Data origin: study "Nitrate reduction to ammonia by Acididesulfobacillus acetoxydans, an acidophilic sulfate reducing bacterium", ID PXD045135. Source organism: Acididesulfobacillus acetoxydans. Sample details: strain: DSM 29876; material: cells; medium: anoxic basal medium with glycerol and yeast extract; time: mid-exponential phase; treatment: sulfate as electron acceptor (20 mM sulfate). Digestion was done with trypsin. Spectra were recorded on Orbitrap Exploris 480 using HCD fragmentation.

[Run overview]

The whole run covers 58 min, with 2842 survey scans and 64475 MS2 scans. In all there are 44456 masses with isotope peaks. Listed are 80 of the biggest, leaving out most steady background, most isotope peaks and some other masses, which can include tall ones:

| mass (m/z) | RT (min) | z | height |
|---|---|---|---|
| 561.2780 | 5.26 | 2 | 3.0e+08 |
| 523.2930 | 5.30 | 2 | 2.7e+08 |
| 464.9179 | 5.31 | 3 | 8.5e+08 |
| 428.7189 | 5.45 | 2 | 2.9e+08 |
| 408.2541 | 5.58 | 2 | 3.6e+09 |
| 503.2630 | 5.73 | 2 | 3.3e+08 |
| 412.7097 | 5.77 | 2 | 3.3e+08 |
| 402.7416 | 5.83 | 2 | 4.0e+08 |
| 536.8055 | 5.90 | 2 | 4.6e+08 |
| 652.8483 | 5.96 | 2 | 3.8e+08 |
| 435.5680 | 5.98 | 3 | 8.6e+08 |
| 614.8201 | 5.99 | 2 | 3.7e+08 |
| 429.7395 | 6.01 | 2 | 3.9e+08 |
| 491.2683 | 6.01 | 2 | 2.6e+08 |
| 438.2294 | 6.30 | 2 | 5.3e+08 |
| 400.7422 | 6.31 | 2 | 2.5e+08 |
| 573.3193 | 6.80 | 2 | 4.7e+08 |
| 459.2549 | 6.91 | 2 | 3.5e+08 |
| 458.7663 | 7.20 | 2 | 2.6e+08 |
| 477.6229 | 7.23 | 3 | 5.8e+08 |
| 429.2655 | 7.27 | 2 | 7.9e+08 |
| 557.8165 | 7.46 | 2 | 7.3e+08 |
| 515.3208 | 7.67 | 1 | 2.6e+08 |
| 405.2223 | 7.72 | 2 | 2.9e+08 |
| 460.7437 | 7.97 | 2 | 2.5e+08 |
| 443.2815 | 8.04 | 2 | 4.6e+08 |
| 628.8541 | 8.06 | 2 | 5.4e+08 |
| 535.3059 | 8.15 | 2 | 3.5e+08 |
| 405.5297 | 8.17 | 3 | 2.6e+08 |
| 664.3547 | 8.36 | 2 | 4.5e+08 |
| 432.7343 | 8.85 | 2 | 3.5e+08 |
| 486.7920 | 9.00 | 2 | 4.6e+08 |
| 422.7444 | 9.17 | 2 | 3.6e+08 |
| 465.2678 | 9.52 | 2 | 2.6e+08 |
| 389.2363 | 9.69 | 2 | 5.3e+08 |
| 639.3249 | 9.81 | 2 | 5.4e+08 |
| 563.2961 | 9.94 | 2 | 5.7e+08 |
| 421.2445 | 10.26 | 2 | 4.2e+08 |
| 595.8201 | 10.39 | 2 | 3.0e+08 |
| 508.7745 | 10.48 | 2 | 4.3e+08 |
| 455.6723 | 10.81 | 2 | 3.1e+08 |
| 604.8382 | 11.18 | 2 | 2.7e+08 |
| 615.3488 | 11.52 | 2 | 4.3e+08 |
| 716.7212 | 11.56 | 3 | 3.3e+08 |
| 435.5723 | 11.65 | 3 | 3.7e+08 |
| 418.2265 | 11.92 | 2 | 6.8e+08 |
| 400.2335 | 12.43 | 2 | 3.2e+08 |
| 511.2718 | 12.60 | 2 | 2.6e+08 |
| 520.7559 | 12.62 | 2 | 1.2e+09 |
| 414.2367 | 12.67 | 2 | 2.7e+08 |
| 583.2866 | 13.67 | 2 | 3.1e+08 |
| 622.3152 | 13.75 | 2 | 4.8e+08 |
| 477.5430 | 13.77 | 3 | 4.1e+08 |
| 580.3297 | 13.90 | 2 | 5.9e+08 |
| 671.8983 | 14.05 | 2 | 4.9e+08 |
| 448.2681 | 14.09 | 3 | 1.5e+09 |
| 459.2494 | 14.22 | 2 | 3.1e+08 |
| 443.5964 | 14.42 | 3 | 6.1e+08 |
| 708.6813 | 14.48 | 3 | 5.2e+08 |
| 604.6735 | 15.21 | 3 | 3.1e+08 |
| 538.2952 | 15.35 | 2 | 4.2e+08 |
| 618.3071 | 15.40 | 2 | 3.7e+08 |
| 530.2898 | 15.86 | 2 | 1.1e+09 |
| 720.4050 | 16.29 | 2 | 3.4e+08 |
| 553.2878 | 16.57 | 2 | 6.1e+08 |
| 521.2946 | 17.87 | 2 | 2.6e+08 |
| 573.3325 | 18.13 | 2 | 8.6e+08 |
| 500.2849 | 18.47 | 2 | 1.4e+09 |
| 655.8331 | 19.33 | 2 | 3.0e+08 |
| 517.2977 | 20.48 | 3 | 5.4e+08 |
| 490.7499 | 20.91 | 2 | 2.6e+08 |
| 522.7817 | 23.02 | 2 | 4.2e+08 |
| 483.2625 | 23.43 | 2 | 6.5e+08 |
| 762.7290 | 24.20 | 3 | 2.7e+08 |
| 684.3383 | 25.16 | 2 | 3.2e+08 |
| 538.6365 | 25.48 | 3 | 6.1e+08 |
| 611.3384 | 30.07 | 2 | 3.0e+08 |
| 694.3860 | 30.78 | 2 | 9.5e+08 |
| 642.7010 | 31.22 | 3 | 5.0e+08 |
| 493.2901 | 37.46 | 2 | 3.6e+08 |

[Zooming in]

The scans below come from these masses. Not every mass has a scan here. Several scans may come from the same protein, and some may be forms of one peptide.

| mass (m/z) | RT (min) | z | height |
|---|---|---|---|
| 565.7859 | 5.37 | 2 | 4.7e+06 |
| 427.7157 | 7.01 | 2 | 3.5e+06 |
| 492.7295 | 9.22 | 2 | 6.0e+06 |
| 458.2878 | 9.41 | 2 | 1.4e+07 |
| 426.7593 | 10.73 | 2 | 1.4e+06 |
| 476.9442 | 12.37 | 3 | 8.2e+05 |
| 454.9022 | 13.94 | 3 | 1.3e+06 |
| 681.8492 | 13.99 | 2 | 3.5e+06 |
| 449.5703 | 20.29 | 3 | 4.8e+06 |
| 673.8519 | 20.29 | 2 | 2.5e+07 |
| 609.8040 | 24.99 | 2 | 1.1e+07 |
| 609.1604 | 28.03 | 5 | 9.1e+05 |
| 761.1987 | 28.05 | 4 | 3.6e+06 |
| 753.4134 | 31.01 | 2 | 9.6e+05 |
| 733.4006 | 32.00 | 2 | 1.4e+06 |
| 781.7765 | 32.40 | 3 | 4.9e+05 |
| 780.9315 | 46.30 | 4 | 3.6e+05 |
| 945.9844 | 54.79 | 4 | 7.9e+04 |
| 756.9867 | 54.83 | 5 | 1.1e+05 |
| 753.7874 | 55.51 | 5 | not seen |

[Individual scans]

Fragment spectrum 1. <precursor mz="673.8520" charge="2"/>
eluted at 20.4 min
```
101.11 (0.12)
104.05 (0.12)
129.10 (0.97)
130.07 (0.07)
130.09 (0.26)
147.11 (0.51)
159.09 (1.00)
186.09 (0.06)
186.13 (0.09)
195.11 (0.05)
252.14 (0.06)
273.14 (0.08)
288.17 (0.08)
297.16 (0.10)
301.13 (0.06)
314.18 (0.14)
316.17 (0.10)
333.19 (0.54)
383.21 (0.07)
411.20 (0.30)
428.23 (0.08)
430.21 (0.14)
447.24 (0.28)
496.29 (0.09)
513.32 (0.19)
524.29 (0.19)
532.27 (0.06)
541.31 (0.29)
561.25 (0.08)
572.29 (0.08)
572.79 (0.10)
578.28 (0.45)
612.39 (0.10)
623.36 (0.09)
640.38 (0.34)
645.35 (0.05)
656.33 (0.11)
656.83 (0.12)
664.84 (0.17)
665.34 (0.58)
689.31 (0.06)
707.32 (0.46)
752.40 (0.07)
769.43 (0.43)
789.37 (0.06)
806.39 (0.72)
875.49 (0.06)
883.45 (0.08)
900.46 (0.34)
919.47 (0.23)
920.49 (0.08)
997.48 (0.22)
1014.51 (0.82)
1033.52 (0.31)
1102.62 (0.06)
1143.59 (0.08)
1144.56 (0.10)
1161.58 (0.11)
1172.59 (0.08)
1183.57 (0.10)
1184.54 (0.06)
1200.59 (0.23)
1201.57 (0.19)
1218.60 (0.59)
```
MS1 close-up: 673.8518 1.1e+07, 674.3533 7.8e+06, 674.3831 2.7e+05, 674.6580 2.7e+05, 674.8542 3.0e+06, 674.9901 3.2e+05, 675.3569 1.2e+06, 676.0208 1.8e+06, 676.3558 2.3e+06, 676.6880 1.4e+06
What it could be:
1) KGQNIVEMNWK (99%)
Source protein: Pyruvate:ferredoxin oxidoreductase (DEACI_1060, A0A8S0XVN2)
Explained peaks: a1 101.11 | M immonium 104.05 | y1-18 129.10 | y1-17 130.09 | y1 147.11 | W immonium 159.09 | int. GQ 186.09 | b2 186.13 | int. NW-28 273.14 | b3-17 297.16 | int. NW 301.13 | b3 314.18 | y2-17 316.17 | y2 333.19 | b4-17 411.20 | b4 428.23 | y3-17 430.21 | y3 447.24 | a5 513.32 | b5-17 524.29 | b5 541.31 | y4-17 561.25 | y9-18^2 572.29 | y9-18^2 isotope 572.79 | y4 578.28 | a6 612.39 | b6-17 623.36 | b6 640.38 | prec-18^2 664.84 | prec-17^2 665.34 | y5-18 689.31 | y5 707.32 | b7-17 752.40 | b7 769.43 | y6-17 789.37 | y6 806.39 | b8 900.46 | y7 919.47 | b9-17 997.48 | b9 1014.51 | y8 1033.52 | y9-17 1144.56 | y9 1161.58 | a10 1172.59 | b10-17 1183.57 | b10 1200.59 | y10-17 1201.57 | y10 1218.60

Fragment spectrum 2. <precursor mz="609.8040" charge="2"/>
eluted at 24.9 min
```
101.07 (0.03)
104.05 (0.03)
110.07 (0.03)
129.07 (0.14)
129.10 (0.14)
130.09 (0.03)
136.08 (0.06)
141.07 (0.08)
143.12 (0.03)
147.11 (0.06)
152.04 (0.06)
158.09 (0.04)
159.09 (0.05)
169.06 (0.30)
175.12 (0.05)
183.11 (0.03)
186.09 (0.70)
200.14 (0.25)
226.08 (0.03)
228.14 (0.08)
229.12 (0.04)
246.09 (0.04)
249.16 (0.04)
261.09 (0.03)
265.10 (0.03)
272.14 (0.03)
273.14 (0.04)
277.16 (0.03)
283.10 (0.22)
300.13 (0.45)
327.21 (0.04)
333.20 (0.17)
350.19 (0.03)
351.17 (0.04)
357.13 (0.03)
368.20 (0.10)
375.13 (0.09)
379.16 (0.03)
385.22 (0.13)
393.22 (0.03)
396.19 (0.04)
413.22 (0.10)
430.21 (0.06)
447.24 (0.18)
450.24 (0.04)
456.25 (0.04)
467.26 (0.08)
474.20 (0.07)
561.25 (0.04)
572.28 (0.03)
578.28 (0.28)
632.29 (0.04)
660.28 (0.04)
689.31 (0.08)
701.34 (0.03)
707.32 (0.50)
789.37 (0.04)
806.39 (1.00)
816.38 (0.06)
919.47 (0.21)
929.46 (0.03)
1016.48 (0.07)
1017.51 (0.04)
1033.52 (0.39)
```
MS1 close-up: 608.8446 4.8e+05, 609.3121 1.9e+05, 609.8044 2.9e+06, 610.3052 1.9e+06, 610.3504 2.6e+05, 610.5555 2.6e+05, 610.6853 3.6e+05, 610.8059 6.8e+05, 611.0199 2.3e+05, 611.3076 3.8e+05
Against scan 1, this peptide measures about 128.10 Da lighter. Shared peaks include scan 1's y1, y2, y3, y4, y5, y6, y7 and y8. Shifted by that mass: that scan's b3 to 186.09 (b2 here), b4 to 300.13 (b3 here), b5 to 413.22 (b4 here).
What it could be:
1) GQNIVEMNWK (99%)
Source protein: Pyruvate:ferredoxin oxidoreductase (DEACI_1060, A0A8S0XVN2)
Explained peaks: Q immonium 101.07 | M immonium 104.05 | y1-18 129.10 | y1-17 130.09 | y1 147.11 | a2 158.09 | W immonium 159.09 | b2-17 169.06 | b2 186.09 | int. NI-28 200.14 | int. NI 228.14 | int. VE 229.12 | int. MN 246.09 | int. EM 261.09 | a3 272.14 | b3-17 283.10 | b3 300.13 | int. NIV 327.21 | y2 333.20 | int. EMN-18 357.13 | int. EMN 375.13 | a4 385.22 | b4-17 396.19 | b4 413.22 | y3-17 430.21 | y3 447.24 | int. NIVE 456.25 | int. VEMN 474.20 | y4-17 561.25 | y9-18^2 572.28 | y4 578.28 | y5-18 689.31 | y5 707.32 | y6-17 789.37 | y6 806.39 | y7 919.47 | y8 1033.52

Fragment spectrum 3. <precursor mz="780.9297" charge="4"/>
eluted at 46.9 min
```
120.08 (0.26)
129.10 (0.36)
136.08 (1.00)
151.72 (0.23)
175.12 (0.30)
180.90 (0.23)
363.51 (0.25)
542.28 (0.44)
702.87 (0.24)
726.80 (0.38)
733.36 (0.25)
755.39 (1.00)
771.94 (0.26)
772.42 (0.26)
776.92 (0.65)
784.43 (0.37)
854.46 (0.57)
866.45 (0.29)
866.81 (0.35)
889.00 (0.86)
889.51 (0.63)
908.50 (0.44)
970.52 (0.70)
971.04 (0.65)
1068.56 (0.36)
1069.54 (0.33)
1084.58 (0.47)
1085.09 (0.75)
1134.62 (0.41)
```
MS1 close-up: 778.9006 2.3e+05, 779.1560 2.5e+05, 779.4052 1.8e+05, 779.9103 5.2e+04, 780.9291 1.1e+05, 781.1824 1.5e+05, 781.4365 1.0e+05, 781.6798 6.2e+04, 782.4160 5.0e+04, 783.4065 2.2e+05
What it could be:
1) IAVLDRTKEPGSLGEPLYLDVVNVFYGR (90%)
Source protein: Pyruvate:ferredoxin oxidoreductase (DEACI_1060, A0A8S0XVN2)
Explained peaks: F immonium 120.08 | Y immonium 136.08 | y1 175.12 | y4 542.28 | y6 755.39 | y7 854.46 | b17^2 889.00 | b18^2 970.52 | y9 1068.56 | b20^2 1084.58 | b20^2 isotope 1085.09

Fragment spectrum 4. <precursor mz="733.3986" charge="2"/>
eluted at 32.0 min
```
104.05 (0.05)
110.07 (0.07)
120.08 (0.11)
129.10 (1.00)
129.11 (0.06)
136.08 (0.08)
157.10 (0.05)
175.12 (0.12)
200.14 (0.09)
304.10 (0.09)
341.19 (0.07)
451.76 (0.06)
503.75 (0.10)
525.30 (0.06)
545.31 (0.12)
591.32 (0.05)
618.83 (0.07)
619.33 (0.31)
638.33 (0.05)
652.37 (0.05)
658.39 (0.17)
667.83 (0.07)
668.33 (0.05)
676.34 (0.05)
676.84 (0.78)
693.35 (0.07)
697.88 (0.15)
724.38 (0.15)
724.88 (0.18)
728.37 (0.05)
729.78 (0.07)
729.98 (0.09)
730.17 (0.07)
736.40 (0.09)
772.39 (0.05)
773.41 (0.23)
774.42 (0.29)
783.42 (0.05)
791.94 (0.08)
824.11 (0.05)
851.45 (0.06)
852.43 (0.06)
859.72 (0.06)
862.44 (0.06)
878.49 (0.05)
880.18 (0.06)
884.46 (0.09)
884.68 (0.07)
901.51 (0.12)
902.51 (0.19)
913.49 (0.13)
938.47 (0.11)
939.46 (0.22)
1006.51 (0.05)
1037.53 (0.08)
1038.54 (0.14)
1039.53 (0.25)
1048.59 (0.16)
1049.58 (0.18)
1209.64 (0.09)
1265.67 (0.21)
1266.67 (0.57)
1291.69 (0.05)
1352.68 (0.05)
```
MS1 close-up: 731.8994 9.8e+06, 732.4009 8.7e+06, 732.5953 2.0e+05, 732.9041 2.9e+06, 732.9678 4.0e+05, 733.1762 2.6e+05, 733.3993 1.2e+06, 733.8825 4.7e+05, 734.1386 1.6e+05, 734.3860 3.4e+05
What it could be: no peptide assigned

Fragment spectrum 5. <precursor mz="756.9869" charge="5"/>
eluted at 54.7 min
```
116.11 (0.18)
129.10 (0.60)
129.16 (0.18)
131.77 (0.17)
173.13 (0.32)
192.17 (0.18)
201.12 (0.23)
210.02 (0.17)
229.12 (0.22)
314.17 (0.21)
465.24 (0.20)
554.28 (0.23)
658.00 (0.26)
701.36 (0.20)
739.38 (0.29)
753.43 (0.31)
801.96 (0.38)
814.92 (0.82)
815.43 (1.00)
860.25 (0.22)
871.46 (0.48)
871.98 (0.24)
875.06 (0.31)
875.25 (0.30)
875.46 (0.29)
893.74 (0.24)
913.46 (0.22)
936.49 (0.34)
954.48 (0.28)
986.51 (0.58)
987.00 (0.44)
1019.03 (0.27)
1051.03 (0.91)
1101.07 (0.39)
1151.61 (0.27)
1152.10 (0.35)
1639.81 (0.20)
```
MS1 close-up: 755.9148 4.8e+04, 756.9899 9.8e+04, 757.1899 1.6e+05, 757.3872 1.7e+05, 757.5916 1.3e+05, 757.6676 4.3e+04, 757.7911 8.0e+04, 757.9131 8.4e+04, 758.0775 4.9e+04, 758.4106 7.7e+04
What it could be:
1) VDVPAAWAGAAEEAAATVETELPAFIRDVHNKM[+15.9949]ER (60%)
Source protein: Pyruvate:ferredoxin oxidoreductase (DEACI_1060, A0A8S0XVN2), if the peptide is right
Explained peaks: b3 314.17 | y7^2 465.24 | y16^3 658.00 | b7 739.38 | y13^2 814.92 | y14^2 871.46 | y16^2 986.51 | y17-64^2 1019.03 | y17^2 1051.03

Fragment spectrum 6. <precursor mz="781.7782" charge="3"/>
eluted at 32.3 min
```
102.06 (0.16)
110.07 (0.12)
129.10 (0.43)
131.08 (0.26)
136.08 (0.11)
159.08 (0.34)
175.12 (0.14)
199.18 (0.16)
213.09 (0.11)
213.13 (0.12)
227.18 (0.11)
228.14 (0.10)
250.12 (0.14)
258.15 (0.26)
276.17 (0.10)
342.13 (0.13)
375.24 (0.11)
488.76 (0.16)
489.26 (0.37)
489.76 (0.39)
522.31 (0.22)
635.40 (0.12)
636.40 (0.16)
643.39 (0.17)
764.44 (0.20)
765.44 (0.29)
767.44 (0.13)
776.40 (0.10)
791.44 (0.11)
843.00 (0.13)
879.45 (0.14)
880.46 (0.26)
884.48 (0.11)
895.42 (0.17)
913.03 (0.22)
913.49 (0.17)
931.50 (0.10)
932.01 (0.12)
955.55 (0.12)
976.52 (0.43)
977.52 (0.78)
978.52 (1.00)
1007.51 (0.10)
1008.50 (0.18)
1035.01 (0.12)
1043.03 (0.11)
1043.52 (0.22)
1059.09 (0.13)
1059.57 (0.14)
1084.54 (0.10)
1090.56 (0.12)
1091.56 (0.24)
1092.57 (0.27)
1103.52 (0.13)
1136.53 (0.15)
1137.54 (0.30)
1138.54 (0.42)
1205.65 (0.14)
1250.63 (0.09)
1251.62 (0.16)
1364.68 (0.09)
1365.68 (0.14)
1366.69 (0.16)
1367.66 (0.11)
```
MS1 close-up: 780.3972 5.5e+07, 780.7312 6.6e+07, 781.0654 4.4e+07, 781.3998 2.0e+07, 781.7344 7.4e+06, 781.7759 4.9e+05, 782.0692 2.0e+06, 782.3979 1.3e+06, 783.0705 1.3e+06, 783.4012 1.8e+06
What it could be:
1) LLGPAGAFTLLM[+15.9949]AAGAVLERVTR (25%)
Explained peaks: E immonium 102.06 | y1 175.12 | a2 199.18 | b2 227.18 | y2 276.17 | y3 375.24 | y21^2 1059.09

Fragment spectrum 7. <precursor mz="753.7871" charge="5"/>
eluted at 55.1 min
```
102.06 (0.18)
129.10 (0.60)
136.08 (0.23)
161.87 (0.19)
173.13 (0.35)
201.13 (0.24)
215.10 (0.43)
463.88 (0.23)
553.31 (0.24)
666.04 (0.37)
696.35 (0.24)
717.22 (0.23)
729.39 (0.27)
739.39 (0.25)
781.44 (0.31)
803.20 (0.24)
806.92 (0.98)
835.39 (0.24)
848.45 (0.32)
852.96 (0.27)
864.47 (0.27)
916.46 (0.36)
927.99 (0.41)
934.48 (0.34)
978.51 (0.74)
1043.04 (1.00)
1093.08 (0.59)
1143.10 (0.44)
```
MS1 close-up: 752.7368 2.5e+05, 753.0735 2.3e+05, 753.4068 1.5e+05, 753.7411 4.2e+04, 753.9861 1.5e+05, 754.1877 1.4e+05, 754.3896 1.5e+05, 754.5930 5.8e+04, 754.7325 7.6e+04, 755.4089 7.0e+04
What it could be:
1) VDVPAAWAGAAEEAAATVETELPAFIRDVHNKMER (60%)
Source protein: Pyruvate:ferredoxin oxidoreductase (DEACI_1060, A0A8S0XVN2), if the peptide is right
Explained peaks: E immonium 102.06 | int. TV-28 173.13 | int. TV 201.13 | b2 215.10 | b7 739.39 | y13^2 806.92 | y15^2 927.99 | y16^2 978.51 | y17^2 1043.04 | y19^2 1143.10

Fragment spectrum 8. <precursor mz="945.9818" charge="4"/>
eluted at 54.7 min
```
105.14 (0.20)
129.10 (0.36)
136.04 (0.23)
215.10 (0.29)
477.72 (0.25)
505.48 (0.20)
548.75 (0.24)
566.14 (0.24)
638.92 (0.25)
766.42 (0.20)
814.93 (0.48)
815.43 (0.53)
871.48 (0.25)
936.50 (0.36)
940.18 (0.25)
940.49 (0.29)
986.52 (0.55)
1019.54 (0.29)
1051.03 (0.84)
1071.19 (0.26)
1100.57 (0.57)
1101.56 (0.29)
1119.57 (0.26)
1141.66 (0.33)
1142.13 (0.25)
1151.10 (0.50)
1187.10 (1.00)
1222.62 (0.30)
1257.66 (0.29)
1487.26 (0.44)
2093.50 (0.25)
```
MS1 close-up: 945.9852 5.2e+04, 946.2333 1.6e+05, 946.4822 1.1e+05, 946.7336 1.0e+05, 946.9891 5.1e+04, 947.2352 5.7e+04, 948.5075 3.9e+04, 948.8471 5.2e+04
What it could be:
1) VDVPAAWAGAAEEAAATVETELPAFIRDVHNKM[+15.9949]ER (60%)
Source protein: Pyruvate:ferredoxin oxidoreductase (DEACI_1060, A0A8S0XVN2), if the peptide is right
Explained peaks: b2 215.10 | y13^2 814.93 | y13^2 isotope 815.43 | y14^2 871.48 | y16^2 986.52 | y17^2 1051.03 | y18^2 1100.57 | y19^2 1151.10 | y22^2 1257.66

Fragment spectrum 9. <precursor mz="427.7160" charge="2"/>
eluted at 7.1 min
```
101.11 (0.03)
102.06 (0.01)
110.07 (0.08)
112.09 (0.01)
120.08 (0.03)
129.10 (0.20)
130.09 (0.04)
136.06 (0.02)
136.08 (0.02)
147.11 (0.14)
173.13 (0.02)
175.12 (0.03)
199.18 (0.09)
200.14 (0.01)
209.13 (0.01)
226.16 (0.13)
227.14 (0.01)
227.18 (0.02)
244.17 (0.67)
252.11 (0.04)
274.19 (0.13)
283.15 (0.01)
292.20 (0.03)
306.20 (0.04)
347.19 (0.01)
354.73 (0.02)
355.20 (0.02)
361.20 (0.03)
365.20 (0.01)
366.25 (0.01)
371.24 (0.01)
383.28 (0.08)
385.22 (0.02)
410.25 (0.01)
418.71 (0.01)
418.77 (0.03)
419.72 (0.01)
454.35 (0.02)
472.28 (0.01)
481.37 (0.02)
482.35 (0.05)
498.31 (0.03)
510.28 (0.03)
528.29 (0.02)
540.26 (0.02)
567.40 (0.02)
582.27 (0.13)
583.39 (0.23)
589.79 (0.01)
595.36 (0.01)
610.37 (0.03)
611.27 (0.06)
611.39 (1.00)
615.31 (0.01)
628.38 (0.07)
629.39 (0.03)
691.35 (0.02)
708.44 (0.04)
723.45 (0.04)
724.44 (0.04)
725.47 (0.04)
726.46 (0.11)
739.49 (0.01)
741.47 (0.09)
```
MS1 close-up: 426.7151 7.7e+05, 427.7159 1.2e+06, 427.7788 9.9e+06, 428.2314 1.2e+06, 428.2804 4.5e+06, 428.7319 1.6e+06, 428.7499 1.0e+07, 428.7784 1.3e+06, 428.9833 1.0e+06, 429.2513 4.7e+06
What it could be:
1) HNIMDPK (90%)
Source protein: Pyruvate:ferredoxin oxidoreductase (DEACI_1060, A0A8S0XVN2)
Explained peaks: K immonium 101.11 | H immonium 110.07 | y1-18 129.10 | y1-17 130.09 | y1 147.11 | y2-18 226.16 | y2-17 227.14 | y2 244.17 | b2 252.11 | b3-18 347.19 | b3 365.20 | b5 611.27

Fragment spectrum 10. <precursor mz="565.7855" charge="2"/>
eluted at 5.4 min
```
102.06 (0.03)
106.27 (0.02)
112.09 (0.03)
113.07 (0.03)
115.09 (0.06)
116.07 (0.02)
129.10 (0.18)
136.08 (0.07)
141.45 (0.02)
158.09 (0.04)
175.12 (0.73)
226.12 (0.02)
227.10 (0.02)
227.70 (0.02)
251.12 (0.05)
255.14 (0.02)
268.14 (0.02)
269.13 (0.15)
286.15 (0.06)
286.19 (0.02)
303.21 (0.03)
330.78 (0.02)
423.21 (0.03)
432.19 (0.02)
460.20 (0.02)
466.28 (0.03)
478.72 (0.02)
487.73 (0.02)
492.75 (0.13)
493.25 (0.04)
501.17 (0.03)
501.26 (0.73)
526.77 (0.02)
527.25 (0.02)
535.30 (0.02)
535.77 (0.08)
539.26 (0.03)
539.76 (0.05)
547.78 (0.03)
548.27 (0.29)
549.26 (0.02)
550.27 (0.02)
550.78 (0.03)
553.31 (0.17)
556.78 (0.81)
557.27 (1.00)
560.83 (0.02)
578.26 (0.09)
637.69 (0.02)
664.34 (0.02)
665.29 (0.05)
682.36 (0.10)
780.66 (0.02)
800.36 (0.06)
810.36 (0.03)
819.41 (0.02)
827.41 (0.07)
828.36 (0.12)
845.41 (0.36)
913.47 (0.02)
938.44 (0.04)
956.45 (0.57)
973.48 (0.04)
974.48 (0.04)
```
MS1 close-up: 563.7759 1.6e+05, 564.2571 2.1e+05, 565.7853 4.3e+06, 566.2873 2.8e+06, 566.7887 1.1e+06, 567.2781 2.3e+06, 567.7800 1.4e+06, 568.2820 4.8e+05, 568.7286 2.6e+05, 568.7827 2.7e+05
What it could be:
1) ERYESYKR (99%)
Source protein: Pyruvate:ferredoxin oxidoreductase (DEACI_1060, A0A8S0XVN2)
Explained peaks: a1 102.06 | R-17 immonium 112.09 | Y immonium 136.08 | y1-17 158.09 | y1 175.12 | b2-18 268.14 | b2-17 269.13 | b2 286.15 | y2-17 286.19 | y2 303.21 | y6^2 423.21 | b3-17 432.19 | y3 466.28 | y7-17^2 492.75 | y7^2 501.26 | y4-18 535.30 | y4 553.31 | prec-18^2 556.78 | prec-17^2 557.27 | b4 578.26 | y5-18 664.34 | b5 665.29 | y5 682.36 | a6 800.36 | y6-18 827.41 | b6 828.36 | y6 845.41 | b7-18 938.44 | b7 956.45

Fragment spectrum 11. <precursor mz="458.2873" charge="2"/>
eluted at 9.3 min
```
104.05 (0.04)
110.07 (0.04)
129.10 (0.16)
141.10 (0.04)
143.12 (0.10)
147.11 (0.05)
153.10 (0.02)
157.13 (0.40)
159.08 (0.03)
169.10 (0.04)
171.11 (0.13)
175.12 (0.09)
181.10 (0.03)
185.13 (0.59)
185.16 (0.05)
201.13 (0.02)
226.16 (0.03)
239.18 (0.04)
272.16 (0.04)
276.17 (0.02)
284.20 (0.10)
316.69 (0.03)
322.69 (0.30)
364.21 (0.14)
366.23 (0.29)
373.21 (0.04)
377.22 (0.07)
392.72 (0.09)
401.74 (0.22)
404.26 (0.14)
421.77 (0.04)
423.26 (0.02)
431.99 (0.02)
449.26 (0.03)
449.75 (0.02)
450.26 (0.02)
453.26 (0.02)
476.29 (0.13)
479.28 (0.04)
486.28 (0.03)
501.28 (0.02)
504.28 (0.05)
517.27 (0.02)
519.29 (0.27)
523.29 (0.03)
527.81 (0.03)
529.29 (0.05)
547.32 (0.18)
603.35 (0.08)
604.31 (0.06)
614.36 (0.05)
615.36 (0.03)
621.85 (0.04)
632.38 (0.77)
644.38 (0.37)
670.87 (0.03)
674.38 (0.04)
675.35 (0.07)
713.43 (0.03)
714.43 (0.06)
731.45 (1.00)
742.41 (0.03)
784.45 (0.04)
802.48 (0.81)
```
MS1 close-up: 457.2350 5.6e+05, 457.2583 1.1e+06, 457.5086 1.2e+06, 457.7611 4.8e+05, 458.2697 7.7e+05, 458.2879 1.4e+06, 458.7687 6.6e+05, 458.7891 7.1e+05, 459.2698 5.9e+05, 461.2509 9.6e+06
What it could be:
1) IAVLDRTK (99%)
Source protein: Pyruvate:ferredoxin oxidoreductase (DEACI_1060, A0A8S0XVN2)
Explained peaks: y1-18 129.10 | y1 147.11 | a2 157.13 | b2 185.13 | b3 284.20 | y5^2 316.69 | y6^2 366.23 | y7^2 401.74 | y3 404.26 | y4-18 501.28 | y4 519.29 | y5-18 614.36 | y5-17 615.36 | y5 632.38 | y6-18 713.43 | y6 731.45 | y7 802.48
Another precursor seems to contribute: LGTPAVTTR/2 at m/z 458.27, with b2 171.11 | y1 175.12 | b3 272.16 | y2 276.17 | y3 377.22 | y4 476.29 | y5 547.32 | y6 644.38

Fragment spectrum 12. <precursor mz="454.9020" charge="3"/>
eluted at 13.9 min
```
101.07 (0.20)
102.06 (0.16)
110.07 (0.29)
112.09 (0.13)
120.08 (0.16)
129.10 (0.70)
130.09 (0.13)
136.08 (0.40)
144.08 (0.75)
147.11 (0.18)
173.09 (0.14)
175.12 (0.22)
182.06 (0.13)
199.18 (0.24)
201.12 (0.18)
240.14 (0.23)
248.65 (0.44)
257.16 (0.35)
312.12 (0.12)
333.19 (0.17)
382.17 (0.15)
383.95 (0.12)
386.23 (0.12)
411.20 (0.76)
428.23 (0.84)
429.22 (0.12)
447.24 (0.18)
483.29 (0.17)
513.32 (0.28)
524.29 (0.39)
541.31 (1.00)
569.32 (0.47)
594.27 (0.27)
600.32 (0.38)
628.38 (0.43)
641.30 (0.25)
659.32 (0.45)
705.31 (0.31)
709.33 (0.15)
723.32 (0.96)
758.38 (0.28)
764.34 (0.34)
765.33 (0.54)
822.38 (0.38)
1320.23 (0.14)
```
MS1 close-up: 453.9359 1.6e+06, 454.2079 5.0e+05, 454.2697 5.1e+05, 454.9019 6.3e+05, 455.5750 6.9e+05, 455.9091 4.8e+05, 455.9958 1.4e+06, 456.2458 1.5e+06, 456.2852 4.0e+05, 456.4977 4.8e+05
Compared with scan 1, this peptide measures about 15.99 Da heavier. Recurring here: scan 1's b4, b5, y1, y2 and y3. Shifted by that mass: that scan's y4 to 594.27, y5 to 723.32, y6 to 822.38.
What it could be:
1) KGQNIVEM[+15.9949]NWK (98%)
Source protein: Pyruvate:ferredoxin oxidoreductase (DEACI_1060, A0A8S0XVN2)
Explained peaks: Q immonium 101.07 | E immonium 102.06 | y1-18 129.10 | y1-17 130.09 | y1 147.11 | y2 333.19 | b4-17 411.20 | b4 428.23 | y3-18 429.22 | y3 447.24 | a5 513.32 | b5-17 524.29 | b5 541.31 | y4 594.27 | y5-64 659.32 | y5-18 705.31 | y5 723.32 | y6-64 758.38 | y6 822.38

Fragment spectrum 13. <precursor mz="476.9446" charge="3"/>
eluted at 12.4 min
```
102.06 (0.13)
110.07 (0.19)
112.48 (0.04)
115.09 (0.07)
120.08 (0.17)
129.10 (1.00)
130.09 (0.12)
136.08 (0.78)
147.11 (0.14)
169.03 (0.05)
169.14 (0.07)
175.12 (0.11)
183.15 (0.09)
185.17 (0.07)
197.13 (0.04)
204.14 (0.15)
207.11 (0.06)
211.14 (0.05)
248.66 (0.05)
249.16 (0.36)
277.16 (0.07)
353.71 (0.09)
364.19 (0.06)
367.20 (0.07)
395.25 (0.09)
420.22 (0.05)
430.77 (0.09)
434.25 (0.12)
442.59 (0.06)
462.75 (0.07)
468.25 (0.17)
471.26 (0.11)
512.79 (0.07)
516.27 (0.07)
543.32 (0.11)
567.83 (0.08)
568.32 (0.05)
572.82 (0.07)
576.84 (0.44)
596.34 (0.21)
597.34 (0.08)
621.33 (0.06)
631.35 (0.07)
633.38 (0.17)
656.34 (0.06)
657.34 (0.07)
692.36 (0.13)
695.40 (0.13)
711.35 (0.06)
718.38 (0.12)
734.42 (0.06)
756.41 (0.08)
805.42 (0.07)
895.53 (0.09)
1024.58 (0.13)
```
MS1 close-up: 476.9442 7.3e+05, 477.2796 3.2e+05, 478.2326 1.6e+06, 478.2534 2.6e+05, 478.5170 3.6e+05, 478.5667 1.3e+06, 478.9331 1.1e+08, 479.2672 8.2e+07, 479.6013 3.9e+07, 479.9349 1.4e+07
What it could be:
1) YLKESIVKTYGK (99%)
Source protein: Pyruvate:ferredoxin oxidoreductase (DEACI_1060, A0A8S0XVN2)
Explained peaks: E immonium 102.06 | y1-18 129.10 | y1-17 130.09 | Y immonium 136.08 | y1 147.11 | y2 204.14 | a2 249.16 | b2 277.16 | y3 367.20 | y4 468.25 | y9^2 512.79 | y10-18^2 567.83 | y10-17^2 568.32 | y10^2 576.84 | y5 596.34 | b5 621.33 | y11^2 633.38 | b6 734.42 | y8 895.53 | y9 1024.58

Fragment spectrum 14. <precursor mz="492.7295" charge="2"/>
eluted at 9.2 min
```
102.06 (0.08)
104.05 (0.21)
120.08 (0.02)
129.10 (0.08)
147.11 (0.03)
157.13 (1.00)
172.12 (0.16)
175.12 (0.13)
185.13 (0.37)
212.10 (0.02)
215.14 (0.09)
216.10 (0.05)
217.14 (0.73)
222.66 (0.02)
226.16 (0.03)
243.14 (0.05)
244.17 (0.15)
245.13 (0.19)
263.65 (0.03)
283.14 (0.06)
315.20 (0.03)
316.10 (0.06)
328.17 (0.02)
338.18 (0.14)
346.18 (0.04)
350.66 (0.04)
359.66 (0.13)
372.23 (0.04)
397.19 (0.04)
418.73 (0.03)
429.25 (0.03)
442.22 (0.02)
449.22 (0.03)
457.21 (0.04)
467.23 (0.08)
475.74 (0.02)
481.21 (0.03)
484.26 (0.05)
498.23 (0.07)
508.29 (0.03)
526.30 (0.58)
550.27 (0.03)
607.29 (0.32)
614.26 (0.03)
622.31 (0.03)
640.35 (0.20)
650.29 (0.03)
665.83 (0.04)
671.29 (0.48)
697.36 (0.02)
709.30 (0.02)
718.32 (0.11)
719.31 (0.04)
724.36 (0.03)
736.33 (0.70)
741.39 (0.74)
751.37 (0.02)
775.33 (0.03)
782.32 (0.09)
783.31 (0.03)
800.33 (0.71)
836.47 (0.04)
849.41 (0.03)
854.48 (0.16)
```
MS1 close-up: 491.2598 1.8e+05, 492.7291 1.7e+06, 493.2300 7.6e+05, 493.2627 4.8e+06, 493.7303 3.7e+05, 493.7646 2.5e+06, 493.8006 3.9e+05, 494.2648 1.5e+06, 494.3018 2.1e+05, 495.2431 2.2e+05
What it could be:
1) ALEGM[+15.9949]EYR (99%)
Source protein: Pyruvate:ferredoxin oxidoreductase (DEACI_1060, A0A8S0XVN2)
Explained peaks: E immonium 102.06 | M immonium 104.05 | a2 157.13 | y1 175.12 | b2 185.13 | y2 338.18 | y3-18 449.22 | y7^2 457.21 | y3 467.23 | y4-64 550.27 | y5-64 607.29 | y4 614.26 | y5 671.29 | y6-64 736.33 | y6-18 782.32 | y6 800.33 | y7-64 849.41
Another precursor seems to contribute: MLTNPGGAPK/2 at m/z 493.26, with y1 147.11 | y2 244.17 | b2 245.13 | y3 315.20 | b3 346.18 | y4 372.23 | y5 429.25 | y6 526.30 | y7 640.35 | y8 741.39 | y9 854.48

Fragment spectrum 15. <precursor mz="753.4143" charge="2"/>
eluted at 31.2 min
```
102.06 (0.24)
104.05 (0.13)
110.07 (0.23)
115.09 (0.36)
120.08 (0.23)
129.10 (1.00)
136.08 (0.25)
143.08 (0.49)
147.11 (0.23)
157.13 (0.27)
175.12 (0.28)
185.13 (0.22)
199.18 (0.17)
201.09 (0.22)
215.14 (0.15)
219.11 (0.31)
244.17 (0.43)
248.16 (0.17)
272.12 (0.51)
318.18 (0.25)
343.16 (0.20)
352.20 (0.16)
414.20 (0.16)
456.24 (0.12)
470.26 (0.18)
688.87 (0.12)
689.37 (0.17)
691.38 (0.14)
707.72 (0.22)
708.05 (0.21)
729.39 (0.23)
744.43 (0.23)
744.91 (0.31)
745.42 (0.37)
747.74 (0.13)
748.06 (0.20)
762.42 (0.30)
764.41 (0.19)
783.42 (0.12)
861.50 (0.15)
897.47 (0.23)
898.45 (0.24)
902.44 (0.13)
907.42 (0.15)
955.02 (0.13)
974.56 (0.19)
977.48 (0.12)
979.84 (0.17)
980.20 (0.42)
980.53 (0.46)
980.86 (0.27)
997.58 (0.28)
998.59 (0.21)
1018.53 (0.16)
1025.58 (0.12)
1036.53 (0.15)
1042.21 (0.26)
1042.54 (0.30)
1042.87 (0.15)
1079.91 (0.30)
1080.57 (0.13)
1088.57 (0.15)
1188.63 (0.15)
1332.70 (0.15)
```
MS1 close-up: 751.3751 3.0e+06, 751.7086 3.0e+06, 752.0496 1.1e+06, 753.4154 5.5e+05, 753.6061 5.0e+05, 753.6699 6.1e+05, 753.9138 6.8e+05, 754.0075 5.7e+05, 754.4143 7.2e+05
What it could be:
1) FAVYKNLEAPEPK (90%)
Source protein: Pyruvate:ferredoxin oxidoreductase (DEACI_1060, A0A8S0XVN2)
Explained peaks: E immonium 102.06 | F immonium 120.08 | y1-18 129.10 | Y immonium 136.08 | y1 147.11 | b2 219.11 | y2 244.17 | b3 318.18 | y4 470.26 | y7 783.42 | y8 897.47 | b9-18 1018.53 | y9 1025.58 | b9 1036.53 | y10 1188.63

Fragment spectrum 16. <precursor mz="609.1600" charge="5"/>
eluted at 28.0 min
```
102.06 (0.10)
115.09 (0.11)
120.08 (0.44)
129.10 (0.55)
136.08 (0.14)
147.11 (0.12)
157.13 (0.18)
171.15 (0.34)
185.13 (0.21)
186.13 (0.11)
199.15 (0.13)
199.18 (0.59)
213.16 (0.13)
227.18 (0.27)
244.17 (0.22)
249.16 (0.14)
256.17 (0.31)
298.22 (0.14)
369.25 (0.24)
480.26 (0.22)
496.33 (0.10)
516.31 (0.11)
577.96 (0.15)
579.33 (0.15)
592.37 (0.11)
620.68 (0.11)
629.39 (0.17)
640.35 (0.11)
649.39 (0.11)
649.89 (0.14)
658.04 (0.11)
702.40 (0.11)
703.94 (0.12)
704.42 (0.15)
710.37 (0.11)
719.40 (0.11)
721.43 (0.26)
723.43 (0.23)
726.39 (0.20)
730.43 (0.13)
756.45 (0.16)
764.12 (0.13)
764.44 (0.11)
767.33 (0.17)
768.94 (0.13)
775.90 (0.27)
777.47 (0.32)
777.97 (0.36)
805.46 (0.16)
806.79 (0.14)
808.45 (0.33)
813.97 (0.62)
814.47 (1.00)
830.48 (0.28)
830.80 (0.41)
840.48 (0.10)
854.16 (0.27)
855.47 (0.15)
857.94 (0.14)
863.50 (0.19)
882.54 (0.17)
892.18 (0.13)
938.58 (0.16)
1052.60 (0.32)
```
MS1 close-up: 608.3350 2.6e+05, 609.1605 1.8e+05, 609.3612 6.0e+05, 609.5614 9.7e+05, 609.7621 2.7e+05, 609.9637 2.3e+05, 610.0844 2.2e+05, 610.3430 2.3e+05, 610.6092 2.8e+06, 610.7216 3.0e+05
What it could be:
1) LLAALAAEGKPQDPLFQQIVAKKDHLVK (90%)
Source protein: Pyruvate:ferredoxin oxidoreductase (DEACI_1060, A0A8S0XVN2)
Explained peaks: E immonium 102.06 | F immonium 120.08 | y1-18 129.10 | y1 147.11 | a2 199.18 | b2 227.18 | int. LAA 256.17 | b3 298.22 | b4 369.25 | y4 496.33 | y12^2 703.94 | y13^2 777.47 | y21^3 806.79 | y22^3 830.48 | y23^3 854.16 | y15^2 882.54 | b10 938.58 | b20^2 1052.60

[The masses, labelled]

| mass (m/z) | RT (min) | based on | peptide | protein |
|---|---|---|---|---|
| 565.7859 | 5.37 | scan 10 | ERYESYKR | Pyruvate:ferredoxin oxidoreductase (A0A8S0XVN2) |
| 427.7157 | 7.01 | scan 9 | HNIMDPK | Pyruvate:ferredoxin oxidoreductase (A0A8S0XVN2) |
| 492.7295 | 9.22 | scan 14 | ALEGM[+15.9949]EYR | Pyruvate:ferredoxin oxidoreductase (A0A8S0XVN2) |
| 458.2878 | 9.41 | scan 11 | IAVLDRTK | Pyruvate:ferredoxin oxidoreductase (A0A8S0XVN2) |
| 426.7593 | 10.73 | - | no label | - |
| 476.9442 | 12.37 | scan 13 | YLKESIVKTYGK | Pyruvate:ferredoxin oxidoreductase (A0A8S0XVN2) |
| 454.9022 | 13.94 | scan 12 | KGQNIVEM[+15.9949]NWK | Pyruvate:ferredoxin oxidoreductase (A0A8S0XVN2) |
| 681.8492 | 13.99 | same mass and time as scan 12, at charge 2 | KGQNIVEM[+15.9949]NWK | Pyruvate:ferredoxin oxidoreductase (A0A8S0XVN2) |
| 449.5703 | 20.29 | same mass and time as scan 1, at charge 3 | KGQNIVEMNWK | Pyruvate:ferredoxin oxidoreductase (A0A8S0XVN2) |
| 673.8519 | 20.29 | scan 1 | KGQNIVEMNWK | Pyruvate:ferredoxin oxidoreductase (A0A8S0XVN2) |
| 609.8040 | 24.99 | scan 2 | GQNIVEMNWK | Pyruvate:ferredoxin oxidoreductase (A0A8S0XVN2) |
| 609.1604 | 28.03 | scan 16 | LLAALAAEGKPQDPLFQQIVAKKDHLVK | Pyruvate:ferredoxin oxidoreductase (A0A8S0XVN2) |
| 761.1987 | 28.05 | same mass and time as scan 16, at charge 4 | LLAALAAEGKPQDPLFQQIVAKKDHLVK | Pyruvate:ferredoxin oxidoreductase (A0A8S0XVN2) |
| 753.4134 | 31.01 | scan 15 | FAVYKNLEAPEPK | Pyruvate:ferredoxin oxidoreductase (A0A8S0XVN2) |
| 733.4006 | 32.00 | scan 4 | no label | - |
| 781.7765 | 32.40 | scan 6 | LLGPAGAFTLLM[+15.9949]AAGAVLERVTR (only a guess) | - |
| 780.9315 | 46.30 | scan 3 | IAVLDRTKEPGSLGEPLYLDVVNVFYGR | Pyruvate:ferredoxin oxidoreductase (A0A8S0XVN2) |
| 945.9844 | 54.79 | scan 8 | VDVPAAWAGAAEEAAATVETELPAFIRDVHNKM[+15.9949]ER (uncertain) | Pyruvate:ferredoxin oxidoreductase (A0A8S0XVN2), if the peptide is right |
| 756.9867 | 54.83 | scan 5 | VDVPAAWAGAAEEAAATVETELPAFIRDVHNKM[+15.9949]ER (uncertain) | Pyruvate:ferredoxin oxidoreductase (A0A8S0XVN2), if the peptide is right |
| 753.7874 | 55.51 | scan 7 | VDVPAAWAGAAEEAAATVETELPAFIRDVHNKMER (uncertain) | Pyruvate:ferredoxin oxidoreductase (A0A8S0XVN2), if the peptide is right |

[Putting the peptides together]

- Scans 1, 2, 3, 9, 10, 11, 12, 13, 14, 15 and 16: 10 peptides of Pyruvate:ferredoxin oxidoreductase (DEACI_1060, A0A8S0XVN2). These scans cover residues 324-351, 375-387, 580-602, 732-739, 790-796, 932-959 and 1163-1170 of its 1178 residues. Scans 5, 7 and 8 may belong here too.